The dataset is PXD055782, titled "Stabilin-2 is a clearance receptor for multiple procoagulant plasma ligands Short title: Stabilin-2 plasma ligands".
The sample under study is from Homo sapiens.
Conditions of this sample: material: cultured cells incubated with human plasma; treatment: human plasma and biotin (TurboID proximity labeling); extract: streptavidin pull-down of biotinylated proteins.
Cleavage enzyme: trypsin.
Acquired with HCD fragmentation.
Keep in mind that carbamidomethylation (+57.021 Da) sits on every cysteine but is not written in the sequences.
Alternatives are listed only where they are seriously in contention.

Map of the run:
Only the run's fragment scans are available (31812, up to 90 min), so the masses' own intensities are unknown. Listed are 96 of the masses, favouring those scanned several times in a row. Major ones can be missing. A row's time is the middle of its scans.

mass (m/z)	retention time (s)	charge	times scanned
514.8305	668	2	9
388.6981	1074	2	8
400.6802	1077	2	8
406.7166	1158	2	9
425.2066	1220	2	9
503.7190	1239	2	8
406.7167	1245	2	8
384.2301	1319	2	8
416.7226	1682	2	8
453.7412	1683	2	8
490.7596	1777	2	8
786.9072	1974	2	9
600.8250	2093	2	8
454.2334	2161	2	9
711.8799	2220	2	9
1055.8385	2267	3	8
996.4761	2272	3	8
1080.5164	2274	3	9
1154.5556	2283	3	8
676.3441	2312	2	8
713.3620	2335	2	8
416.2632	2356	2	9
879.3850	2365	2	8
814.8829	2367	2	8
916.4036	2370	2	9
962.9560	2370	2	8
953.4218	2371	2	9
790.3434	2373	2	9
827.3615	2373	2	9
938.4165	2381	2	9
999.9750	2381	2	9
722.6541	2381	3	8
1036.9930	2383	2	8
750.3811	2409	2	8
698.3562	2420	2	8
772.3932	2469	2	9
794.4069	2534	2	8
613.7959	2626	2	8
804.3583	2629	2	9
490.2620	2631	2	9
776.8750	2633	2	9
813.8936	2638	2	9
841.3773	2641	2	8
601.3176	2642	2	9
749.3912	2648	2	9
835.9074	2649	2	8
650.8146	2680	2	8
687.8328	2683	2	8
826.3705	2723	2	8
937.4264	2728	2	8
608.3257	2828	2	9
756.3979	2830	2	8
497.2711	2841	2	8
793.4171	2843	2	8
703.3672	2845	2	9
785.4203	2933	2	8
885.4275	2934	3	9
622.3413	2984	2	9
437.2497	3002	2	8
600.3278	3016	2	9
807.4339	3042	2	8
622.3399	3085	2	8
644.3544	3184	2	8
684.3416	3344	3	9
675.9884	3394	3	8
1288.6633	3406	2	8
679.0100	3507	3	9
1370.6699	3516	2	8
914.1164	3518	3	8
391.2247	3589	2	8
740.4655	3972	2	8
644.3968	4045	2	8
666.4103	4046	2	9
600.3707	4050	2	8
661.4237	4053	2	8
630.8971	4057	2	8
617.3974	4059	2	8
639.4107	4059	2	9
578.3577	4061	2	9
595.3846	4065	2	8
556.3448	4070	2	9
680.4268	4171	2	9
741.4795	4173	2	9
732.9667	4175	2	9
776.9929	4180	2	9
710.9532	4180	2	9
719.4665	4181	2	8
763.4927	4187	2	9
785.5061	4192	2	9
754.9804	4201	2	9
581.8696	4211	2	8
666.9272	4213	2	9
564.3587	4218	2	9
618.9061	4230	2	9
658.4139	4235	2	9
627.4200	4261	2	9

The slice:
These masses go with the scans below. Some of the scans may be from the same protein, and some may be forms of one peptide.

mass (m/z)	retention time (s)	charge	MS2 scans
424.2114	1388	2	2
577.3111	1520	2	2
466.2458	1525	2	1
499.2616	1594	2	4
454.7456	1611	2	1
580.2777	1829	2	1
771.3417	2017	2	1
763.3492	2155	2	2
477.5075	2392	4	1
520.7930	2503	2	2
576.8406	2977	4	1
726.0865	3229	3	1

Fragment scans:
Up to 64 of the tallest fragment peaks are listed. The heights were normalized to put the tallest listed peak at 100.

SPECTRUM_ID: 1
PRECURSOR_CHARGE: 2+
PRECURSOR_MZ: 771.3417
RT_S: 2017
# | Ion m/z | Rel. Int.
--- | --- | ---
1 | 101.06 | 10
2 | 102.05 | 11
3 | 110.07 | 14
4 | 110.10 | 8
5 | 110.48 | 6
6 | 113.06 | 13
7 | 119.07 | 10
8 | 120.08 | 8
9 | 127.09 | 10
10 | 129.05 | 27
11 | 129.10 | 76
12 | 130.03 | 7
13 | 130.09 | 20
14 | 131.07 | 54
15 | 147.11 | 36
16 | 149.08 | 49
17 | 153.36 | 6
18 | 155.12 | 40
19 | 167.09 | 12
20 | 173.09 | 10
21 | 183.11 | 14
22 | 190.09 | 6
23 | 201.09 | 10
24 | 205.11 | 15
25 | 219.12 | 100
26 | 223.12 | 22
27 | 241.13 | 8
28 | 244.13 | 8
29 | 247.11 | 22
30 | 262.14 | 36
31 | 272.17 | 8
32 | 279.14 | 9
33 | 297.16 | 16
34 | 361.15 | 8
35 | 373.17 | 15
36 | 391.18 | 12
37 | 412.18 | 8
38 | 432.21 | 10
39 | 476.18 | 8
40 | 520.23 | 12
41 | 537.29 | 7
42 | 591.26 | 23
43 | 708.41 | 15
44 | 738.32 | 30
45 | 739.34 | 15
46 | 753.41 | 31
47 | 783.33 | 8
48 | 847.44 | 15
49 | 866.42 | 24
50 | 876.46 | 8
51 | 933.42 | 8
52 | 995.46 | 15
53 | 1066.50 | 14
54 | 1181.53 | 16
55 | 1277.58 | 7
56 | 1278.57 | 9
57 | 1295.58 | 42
Possible identities: {"M(ox)VNDAEKFAEEDK": "almost certain, 99%"}
Source protein: Endoplasmic reticulum chaperone BiP (HSPA5, P11021)
What each peak is:
- 147.11: y1
- 262.14: y2
- 391.18: y3
- 520.23: y4
- 591.26: y5
- 738.32: y6
- 866.42: y7
- 995.46: y8
- 1066.50: y9
- 1181.53: y10
- 1295.58: y11
- 247.11: b2
- 361.15: b3
- 476.18: b4
- 129.10: y1-H2O
- 130.09: y1-NH3
- 244.13: y2-H2O
- 373.17: y3-H2O
- 1277.58: y11-H2O
- 183.11: b2-CH4SO
- 297.16: b3-CH4SO
- 412.18: b4-CH4SO
- 933.42: b8-H2O
- 219.12: a2
- 739.34: parent-CH4SO^2
- 173.09: int(AE-CO)
- 201.09: int(AE)
- 102.05: imm. E
- 120.08: imm. F

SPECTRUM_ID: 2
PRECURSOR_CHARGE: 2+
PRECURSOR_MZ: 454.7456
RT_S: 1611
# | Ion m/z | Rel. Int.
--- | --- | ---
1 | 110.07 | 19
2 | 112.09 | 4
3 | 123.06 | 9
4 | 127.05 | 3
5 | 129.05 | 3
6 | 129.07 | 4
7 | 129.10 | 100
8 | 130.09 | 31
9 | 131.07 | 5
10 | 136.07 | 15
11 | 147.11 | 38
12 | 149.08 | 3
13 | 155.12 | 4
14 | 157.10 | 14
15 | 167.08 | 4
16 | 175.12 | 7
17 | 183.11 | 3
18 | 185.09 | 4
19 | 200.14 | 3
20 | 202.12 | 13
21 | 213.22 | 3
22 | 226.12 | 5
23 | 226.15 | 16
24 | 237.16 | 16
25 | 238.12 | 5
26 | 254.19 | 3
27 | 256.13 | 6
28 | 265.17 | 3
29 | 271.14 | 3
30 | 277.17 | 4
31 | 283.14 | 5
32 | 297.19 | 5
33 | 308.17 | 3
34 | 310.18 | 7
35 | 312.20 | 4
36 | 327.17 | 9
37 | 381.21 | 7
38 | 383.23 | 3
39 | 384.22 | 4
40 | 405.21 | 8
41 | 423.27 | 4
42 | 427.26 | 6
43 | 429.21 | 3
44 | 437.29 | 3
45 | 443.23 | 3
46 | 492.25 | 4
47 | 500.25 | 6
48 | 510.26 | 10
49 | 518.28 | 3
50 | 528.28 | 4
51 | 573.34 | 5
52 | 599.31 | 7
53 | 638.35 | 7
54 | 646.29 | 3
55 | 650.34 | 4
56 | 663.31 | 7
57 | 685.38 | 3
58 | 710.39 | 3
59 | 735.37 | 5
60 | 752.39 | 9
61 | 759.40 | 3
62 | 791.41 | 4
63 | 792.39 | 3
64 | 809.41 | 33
Possible identities: {"VGNKEAYK": "almost certain, 99%"}
Source protein: Aspartyl/asparaginyl beta-hydroxylase (ASPH, Q12797)
What each peak is:
- 147.11: y1
- 310.18: y2
- 381.21: y3
- 510.26: y4
- 638.35: y5
- 752.39: y6
- 809.41: y7
- 405.21: y7^2
- 157.10: b2
- 271.14: b3
- 528.28: b5
- 599.31: b6
- 130.09: y1-NH3
- 492.25: y4-H2O
- 735.37: y6-NH3
- 791.41: y7-H2O
- 792.39: y7-NH3
- 256.13: b5-NH3^2
- 129.10: a2
- 429.21: int(GNKE)
- 443.23: int(NKEA)
- 136.07: imm. Y

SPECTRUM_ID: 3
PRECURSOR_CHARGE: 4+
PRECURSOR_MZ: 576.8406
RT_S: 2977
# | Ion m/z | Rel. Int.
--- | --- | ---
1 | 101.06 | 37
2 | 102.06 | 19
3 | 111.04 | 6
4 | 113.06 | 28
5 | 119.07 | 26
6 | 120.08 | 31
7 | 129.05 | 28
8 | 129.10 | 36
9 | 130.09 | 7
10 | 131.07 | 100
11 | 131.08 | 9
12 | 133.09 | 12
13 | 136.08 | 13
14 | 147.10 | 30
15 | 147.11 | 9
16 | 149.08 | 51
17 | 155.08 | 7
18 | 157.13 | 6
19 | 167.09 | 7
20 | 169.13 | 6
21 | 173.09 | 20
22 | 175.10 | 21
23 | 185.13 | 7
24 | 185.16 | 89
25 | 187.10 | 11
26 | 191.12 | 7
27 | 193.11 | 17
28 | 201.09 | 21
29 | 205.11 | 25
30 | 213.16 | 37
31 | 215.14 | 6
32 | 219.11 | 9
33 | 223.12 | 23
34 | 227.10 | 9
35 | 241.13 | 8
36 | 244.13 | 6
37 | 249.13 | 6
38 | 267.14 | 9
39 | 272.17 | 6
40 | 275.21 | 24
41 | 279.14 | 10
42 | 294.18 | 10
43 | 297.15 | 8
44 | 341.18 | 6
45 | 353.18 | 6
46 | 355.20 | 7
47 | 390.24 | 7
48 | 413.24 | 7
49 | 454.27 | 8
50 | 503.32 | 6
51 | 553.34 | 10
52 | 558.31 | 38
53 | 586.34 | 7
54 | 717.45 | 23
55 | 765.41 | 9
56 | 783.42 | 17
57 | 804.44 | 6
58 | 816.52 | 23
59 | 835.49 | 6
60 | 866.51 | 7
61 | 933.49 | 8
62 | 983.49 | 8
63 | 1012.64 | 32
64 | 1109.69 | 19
Possible identities: {"VLAEPEKVVTEPPVVTLLDKK": "almost certain, 99%"}
Source protein: Volume-regulated anion channel subunit LRRC8E (LRRC8E, Q6NSJ5)
What each peak is:
- 147.11: y1
- 275.21: y2
- 390.24: y3
- 503.32: y4
- 717.45: y6
- 816.52: y7
- 1012.64: y9
- 1109.69: y10
- 213.16: b2
- 413.24: b4
- 866.51: b8
- 129.10: y1-H2O
- 130.09: y1-NH3
- 185.16: a2
- 294.18: int(PPV)
- 355.20: int(PEK)
- 454.27: int(PEKV)
- 553.34: int(PEKVV)
- 102.06: imm. E

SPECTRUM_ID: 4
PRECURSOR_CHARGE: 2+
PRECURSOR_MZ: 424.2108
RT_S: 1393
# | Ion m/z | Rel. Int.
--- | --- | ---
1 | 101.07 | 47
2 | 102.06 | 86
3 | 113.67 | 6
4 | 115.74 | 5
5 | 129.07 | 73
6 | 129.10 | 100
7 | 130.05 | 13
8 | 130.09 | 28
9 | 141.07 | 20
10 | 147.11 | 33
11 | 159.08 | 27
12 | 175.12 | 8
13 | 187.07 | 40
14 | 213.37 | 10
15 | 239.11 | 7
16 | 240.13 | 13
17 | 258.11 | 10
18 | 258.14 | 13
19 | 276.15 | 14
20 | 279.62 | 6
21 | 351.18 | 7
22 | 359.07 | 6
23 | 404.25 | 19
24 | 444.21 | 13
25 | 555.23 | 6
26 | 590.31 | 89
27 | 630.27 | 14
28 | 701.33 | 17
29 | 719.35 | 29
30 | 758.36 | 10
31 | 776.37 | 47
Possible identities: {"AGEGEKEK": "almost certain, 99%"}
Source protein: Volume-regulated anion channel subunit LRRC8E (LRRC8E, Q6NSJ5)
What each peak is:
- 147.11: y1
- 276.15: y2
- 404.25: y3
- 590.31: y5
- 719.35: y6
- 776.37: y7
- 129.07: b2
- 258.11: b3
- 129.10: y1-H2O
- 130.09: y1-NH3
- 258.14: y2-H2O
- 351.18: y6-H2O^2
- 758.36: y7-H2O
- 555.23: b6-NH3
- 101.07: a2
- 159.08: int(GE-CO)
- 187.07: int(GE)
- 444.21: int(EGEK)
- 102.06: imm. E

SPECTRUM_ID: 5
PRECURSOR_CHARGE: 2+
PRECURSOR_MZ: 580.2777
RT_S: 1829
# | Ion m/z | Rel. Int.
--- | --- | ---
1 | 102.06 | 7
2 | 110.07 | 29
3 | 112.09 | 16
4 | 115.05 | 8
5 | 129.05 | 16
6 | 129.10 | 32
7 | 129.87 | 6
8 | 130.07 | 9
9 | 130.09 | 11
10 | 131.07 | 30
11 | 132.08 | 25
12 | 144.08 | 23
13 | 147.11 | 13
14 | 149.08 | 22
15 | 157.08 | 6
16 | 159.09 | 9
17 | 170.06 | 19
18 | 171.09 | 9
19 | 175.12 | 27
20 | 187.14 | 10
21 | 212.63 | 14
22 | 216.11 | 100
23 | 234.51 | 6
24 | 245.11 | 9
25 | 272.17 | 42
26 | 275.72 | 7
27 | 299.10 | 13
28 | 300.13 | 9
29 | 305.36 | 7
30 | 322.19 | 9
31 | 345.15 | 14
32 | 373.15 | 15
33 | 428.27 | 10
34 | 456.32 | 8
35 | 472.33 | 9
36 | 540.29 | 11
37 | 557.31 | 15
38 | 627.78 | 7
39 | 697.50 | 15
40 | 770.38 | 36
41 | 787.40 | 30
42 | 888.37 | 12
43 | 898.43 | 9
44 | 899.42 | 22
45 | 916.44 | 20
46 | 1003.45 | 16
Possible identities: {"GWETEERPR": "almost certain, 99%"}
Source protein: Peroxiredoxin-4 (PRDX4, Q13162)
What each peak is:
- 175.12: y1
- 272.17: y2
- 428.27: y3
- 557.31: y4
- 787.40: y6
- 916.44: y7
- 373.15: b3
- 888.37: b7
- 540.29: y4-NH3
- 770.38: y6-NH3
- 898.43: y7-H2O
- 899.42: y7-NH3
- 216.11: a2
- 345.15: a3
- 102.06: imm. E
- 112.09: imm. R-NH3
- 159.09: imm. W

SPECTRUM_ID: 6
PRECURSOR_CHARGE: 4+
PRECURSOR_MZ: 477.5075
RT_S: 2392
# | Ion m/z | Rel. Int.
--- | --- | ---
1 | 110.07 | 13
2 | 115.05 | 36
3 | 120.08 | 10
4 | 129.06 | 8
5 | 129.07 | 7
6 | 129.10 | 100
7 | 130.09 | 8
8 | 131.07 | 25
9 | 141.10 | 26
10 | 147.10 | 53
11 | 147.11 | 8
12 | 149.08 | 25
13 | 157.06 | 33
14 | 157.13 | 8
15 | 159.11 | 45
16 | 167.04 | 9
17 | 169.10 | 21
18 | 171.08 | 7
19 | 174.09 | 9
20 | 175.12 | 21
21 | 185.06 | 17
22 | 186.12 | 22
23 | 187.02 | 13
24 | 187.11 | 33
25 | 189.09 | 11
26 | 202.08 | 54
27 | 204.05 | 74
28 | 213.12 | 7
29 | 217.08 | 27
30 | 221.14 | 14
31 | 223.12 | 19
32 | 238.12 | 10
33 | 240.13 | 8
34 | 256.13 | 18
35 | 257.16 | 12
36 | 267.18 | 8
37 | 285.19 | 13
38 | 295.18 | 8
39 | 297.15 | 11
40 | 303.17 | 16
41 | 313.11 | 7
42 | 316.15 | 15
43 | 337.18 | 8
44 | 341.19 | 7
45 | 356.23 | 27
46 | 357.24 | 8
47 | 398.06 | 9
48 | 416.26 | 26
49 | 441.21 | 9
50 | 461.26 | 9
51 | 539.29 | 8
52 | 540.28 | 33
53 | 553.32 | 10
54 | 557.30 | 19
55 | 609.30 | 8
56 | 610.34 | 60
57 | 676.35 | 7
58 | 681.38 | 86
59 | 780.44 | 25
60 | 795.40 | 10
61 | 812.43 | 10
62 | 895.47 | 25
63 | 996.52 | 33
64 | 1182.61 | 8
Possible identities: {"SNAGKVPASVTDVAGHLQR": "almost certain, 99%"}
Source protein: Volume-regulated anion channel subunit LRRC8E (LRRC8E, Q6NSJ5)
What each peak is:
- 175.12: y1
- 303.17: y2
- 416.26: y3
- 553.32: y4
- 610.34: y5
- 681.38: y6
- 341.19: y6^2
- 780.44: y7
- 895.47: y8
- 996.52: y9
- 1182.61: y11
- 202.08: b2
- 557.30: b6
- 812.43: b9
- 185.06: b2-NH3
- 313.11: b4-NH3
- 441.21: b5-NH3
- 539.29: b6-H2O
- 540.28: b6-NH3
- 795.40: b9-NH3
- 174.09: a2
- 238.12: int(PAS-H2O)
- 256.13: int(PAS)
- 257.16: int(AGK)
- 285.19: int(GKV)
- 316.15: int(VTD)
- 356.23: int(AGKV)
- 110.07: imm. H

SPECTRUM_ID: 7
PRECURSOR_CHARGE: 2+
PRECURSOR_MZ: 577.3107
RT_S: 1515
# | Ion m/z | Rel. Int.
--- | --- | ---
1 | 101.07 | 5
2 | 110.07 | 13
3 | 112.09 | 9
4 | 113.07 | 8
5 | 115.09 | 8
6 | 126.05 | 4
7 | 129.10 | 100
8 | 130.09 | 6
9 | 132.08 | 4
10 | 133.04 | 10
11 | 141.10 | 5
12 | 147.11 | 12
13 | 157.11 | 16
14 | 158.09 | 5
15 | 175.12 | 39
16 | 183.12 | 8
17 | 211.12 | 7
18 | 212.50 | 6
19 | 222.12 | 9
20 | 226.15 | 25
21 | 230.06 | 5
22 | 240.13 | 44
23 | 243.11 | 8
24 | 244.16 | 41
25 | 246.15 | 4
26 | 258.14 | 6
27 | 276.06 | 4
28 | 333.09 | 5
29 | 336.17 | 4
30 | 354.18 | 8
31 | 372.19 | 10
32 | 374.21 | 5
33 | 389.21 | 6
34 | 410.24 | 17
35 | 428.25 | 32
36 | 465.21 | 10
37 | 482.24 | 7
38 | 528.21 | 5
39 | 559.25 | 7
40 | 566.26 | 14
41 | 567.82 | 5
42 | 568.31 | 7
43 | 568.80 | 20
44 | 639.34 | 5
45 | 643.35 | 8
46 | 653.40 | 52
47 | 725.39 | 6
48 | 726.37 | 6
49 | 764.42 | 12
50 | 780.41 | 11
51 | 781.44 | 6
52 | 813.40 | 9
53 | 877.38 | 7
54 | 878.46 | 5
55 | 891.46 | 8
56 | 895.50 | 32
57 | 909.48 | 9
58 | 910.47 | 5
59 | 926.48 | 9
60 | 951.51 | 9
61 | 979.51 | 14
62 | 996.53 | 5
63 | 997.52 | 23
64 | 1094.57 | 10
Possible identities: {"RALSSQHQAR": "almost certain, 99%"}
Source protein: Endoplasmic reticulum chaperone BiP (HSPA5, P11021)
What each peak is:
- 175.12: y1
- 246.15: y2
- 374.21: y3
- 639.34: y5
- 726.37: y6
- 813.40: y7
- 926.48: y8
- 997.52: y9
- 643.35: b6
- 780.41: b7
- 979.51: b9
- 157.11: y1-H2O
- 158.09: y1-NH3
- 211.12: b2-NH3
- 891.46: b8-NH3
- 951.51: a9
- 568.31: parent-H2O^2
- 568.80: parent-NH3^2
- 101.07: imm. Q
- 110.07: imm. H
- 112.09: imm. R-NH3

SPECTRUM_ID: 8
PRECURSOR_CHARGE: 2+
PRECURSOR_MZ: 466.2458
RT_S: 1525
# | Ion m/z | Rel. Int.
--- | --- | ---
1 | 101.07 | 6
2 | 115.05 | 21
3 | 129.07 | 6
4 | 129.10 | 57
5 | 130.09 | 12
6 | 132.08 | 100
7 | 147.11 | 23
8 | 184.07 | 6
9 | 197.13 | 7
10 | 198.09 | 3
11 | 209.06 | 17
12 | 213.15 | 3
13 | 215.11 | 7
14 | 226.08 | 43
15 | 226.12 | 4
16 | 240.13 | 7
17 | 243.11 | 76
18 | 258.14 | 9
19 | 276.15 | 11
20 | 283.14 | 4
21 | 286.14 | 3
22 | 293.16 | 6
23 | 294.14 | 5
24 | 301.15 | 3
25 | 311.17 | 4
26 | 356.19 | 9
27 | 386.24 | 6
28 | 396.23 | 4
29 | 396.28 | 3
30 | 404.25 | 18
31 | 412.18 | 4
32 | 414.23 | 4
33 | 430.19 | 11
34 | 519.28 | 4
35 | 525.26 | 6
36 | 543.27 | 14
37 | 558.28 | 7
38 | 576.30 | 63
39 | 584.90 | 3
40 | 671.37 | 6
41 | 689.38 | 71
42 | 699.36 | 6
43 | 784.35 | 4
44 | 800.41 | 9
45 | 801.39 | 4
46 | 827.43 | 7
Possible identities: {"NQIGDKEK": "almost certain, 99%"}
Source protein: Endoplasmic reticulum chaperone BiP (HSPA5, P11021)
What each peak is:
- 147.11: y1
- 276.15: y2
- 404.25: y3
- 519.28: y4
- 576.30: y5
- 689.38: y6
- 243.11: b2
- 356.19: b3
- 129.10: y1-H2O
- 130.09: y1-NH3
- 258.14: y2-H2O
- 386.24: y3-H2O
- 558.28: y5-H2O
- 671.37: y6-H2O
- 800.41: y7-NH3
- 226.08: b2-NH3
- 215.11: a2
- 286.14: int(IGD)
- 301.15: int(GDK)
- 414.23: int(IGDK)
- 430.19: int(GDKE)
- 101.07: imm. Q

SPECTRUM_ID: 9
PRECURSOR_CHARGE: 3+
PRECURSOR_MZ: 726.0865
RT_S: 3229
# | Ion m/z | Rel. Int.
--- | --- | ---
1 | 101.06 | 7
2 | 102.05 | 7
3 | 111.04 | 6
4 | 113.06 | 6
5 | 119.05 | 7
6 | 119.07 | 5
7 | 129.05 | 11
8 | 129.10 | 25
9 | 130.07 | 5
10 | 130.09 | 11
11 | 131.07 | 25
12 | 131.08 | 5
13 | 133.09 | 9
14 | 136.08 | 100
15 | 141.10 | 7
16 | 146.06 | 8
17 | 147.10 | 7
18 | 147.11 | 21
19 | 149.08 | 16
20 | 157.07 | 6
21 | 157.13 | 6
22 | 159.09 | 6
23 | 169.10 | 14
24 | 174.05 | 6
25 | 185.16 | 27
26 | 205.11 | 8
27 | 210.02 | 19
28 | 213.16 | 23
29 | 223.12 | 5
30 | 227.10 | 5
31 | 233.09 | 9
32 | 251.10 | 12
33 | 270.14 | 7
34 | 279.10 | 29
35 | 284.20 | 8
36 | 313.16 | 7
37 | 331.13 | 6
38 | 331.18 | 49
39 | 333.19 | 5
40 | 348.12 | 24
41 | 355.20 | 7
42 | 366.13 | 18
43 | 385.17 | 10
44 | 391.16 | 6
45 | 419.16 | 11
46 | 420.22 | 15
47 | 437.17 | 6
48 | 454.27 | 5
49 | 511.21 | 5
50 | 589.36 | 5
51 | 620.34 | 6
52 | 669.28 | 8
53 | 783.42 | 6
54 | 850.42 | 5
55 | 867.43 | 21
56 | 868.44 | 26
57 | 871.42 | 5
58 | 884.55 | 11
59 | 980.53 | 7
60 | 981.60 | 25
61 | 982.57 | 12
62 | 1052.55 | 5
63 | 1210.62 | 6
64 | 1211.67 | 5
Against scan 3, this peptide measures about 128.10 Da lighter. The peaks in common include that scan's b2 and y1. Moved by the same mass: that scan's y6 to 589.36 (y5 here), y9 to 884.55 (y8 here), y10 to 981.60 (y9 here).
Possible identities: {"VLAEPEKVVTEPPVVTLLDK": "highly likely, 90%"}
Source protein: Volume-regulated anion channel subunit LRRC8E (LRRC8E, Q6NSJ5)
What each peak is:
- 147.11: y1
- 589.36: y5
- 884.55: y8
- 981.60: y9
- 1211.67: y11
- 982.57: y18^2
- 213.16: b2
- 284.20: b3
- 129.10: y1-H2O
- 130.09: y1-NH3
- 185.16: a2
- 102.05: imm. E

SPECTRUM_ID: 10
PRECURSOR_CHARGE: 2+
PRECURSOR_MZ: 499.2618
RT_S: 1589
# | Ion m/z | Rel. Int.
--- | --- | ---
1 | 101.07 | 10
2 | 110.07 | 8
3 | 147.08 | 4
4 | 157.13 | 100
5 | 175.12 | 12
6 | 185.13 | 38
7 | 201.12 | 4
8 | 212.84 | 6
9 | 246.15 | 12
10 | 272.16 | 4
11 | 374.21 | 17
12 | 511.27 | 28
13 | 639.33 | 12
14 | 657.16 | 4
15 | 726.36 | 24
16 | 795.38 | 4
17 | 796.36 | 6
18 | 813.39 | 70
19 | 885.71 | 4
Relative to scan 7, this peptide measures about 156.10 Da lighter. Shared peaks include scan 7's y1, y2, y3, y5, y6 and y7.
Possible identities: {"ALSSQHQAR": "almost certain, 99%"}
Source protein: Endoplasmic reticulum chaperone BiP (HSPA5, P11021)
What each peak is:
- 175.12: y1
- 246.15: y2
- 374.21: y3
- 511.27: y4
- 639.33: y5
- 726.36: y6
- 813.39: y7
- 185.13: b2
- 272.16: b3
- 795.38: y7-H2O
- 796.36: y7-NH3
- 157.13: a2
- 201.12: int(LS)
- 101.07: imm. Q
- 110.07: imm. H

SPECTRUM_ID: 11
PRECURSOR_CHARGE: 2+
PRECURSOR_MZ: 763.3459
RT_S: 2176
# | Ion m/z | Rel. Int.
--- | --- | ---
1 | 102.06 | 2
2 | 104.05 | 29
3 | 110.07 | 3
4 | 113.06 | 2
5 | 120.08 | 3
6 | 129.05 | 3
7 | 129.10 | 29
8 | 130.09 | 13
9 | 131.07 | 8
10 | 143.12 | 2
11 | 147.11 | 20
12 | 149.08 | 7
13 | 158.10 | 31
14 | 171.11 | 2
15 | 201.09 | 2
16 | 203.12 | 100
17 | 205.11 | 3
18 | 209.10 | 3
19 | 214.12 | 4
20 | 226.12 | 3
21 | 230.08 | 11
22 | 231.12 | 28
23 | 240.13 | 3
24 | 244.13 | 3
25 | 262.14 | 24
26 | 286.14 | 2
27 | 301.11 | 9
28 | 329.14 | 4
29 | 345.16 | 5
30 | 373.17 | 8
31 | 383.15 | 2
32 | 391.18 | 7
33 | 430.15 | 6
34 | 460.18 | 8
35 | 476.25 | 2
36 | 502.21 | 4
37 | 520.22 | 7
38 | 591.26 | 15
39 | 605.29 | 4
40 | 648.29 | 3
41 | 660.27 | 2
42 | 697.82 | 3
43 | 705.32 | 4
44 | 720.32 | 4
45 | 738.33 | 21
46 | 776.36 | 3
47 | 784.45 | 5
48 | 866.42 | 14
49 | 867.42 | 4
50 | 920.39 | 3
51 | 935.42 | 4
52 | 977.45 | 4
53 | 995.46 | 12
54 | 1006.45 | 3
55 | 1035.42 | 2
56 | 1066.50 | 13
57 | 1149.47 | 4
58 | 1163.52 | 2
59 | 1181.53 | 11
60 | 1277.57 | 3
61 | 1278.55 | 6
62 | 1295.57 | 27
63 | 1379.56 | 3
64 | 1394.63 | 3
Relative to scan 1, the neutral mass is about 15.99 Da lighter. Recurring here: that scan's y4, y5, y6, y7, y8, y9, y10 and y11. Shifted by that mass: scan 1's b2 to 231.12, b3 to 345.16, b4 to 460.18.
Possible identities: {"MVNDAEKFAEEDK": "almost certain, 99%"}
Source protein: Endoplasmic reticulum chaperone BiP (HSPA5, P11021)
What each peak is:
- 147.11: y1
- 262.14: y2
- 391.18: y3
- 520.22: y4
- 591.26: y5
- 738.33: y6
- 866.42: y7
- 995.46: y8
- 1066.50: y9
- 1181.53: y10
- 1295.57: y11
- 648.29: y11^2
- 1394.63: y12
- 697.82: y12^2
- 231.12: b2
- 345.16: b3
- 460.18: b4
- 660.27: b6
- 935.42: b8
- 129.10: y1-H2O
- 130.09: y1-NH3
- 244.13: y2-H2O
- 373.17: y3-H2O
- 502.21: y4-H2O
- 720.32: y6-H2O
- 977.45: y8-H2O
- 1163.52: y10-H2O
- 1277.57: y11-H2O
- 1278.55: y11-NH3
- 203.12: a2
- 201.09: int(AE)
- 214.12: int(VN)
- 230.08: int(ND)
- 301.11: int(NDA)
- 329.14: int(VND)
- 430.15: int(NDAE)
- 476.25: int(AEKF)
- 102.06: imm. E
- 104.05: imm. M
- 120.08: imm. F

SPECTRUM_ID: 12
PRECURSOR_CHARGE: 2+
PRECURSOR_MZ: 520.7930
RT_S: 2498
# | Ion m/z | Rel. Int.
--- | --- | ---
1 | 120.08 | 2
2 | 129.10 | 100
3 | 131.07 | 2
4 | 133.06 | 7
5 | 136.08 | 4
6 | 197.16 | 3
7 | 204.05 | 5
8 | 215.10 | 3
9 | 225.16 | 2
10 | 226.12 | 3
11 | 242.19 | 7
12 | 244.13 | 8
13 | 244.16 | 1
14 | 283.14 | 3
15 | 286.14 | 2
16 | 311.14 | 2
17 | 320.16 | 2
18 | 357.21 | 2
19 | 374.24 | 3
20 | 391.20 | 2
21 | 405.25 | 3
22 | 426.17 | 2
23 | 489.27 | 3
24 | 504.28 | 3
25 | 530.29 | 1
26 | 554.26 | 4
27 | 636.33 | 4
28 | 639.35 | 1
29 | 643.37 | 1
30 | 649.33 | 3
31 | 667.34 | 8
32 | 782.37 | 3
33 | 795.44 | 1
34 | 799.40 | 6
Possible identities: {"LKYFDKLN": "almost certain, 99%"}
Source protein: Peroxiredoxin-4 (PRDX4, Q13162)
What each peak is:
- 133.06: y1
- 374.24: y3
- 489.27: y4
- 636.33: y5
- 799.40: y6
- 242.19: b2
- 405.25: b3
- 667.34: b5
- 795.44: b6
- 357.21: y3-NH3
- 782.37: y6-NH3
- 391.20: y6-H2O^2
- 225.16: b2-NH3
- 649.33: b5-H2O
- 639.35: a5
- 426.17: int(YFD)
- 504.28: int(FDKL)
- 554.26: int(KYFD)
- 120.08: imm. F
- 136.08: imm. Y

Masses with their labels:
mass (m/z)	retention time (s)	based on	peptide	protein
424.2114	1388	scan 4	AGEGEKEK	LRRC8E
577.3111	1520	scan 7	RALSSQHQAR	HSPA5
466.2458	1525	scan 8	NQIGDKEK	HSPA5
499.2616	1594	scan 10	ALSSQHQAR	HSPA5
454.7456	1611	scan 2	VGNKEAYK	ASPH
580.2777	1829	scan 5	GWETEERPR	PRDX4
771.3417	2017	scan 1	M(ox)VNDAEKFAEEDK	HSPA5
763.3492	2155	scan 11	MVNDAEKFAEEDK	HSPA5
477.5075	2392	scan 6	SNAGKVPASVTDVAGHLQR	LRRC8E
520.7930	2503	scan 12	LKYFDKLN	PRDX4
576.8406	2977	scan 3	VLAEPEKVVTEPPVVTLLDKK	LRRC8E
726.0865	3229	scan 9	VLAEPEKVVTEPPVVTLLDK	LRRC8E

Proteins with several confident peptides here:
- Scans 1, 7, 8, 10 and 11: 4 peptides of Endoplasmic reticulum chaperone BiP (HSPA5, P11021). These scans cover residues 297-306, 541-553 and 574-581 of its 654 residues.
- Scans 3, 4, 6 and 9: 4 peptides of Volume-regulated anion channel subunit LRRC8E (LRRC8E, Q6NSJ5). These scans cover residues 198-226 and 544-562 of its 796 residues.
- Scans 5 and 12: 2 peptides of Peroxiredoxin-4 (PRDX4, Q13162). These scans cover residues 37-45 and 264-271 of its 271 residues.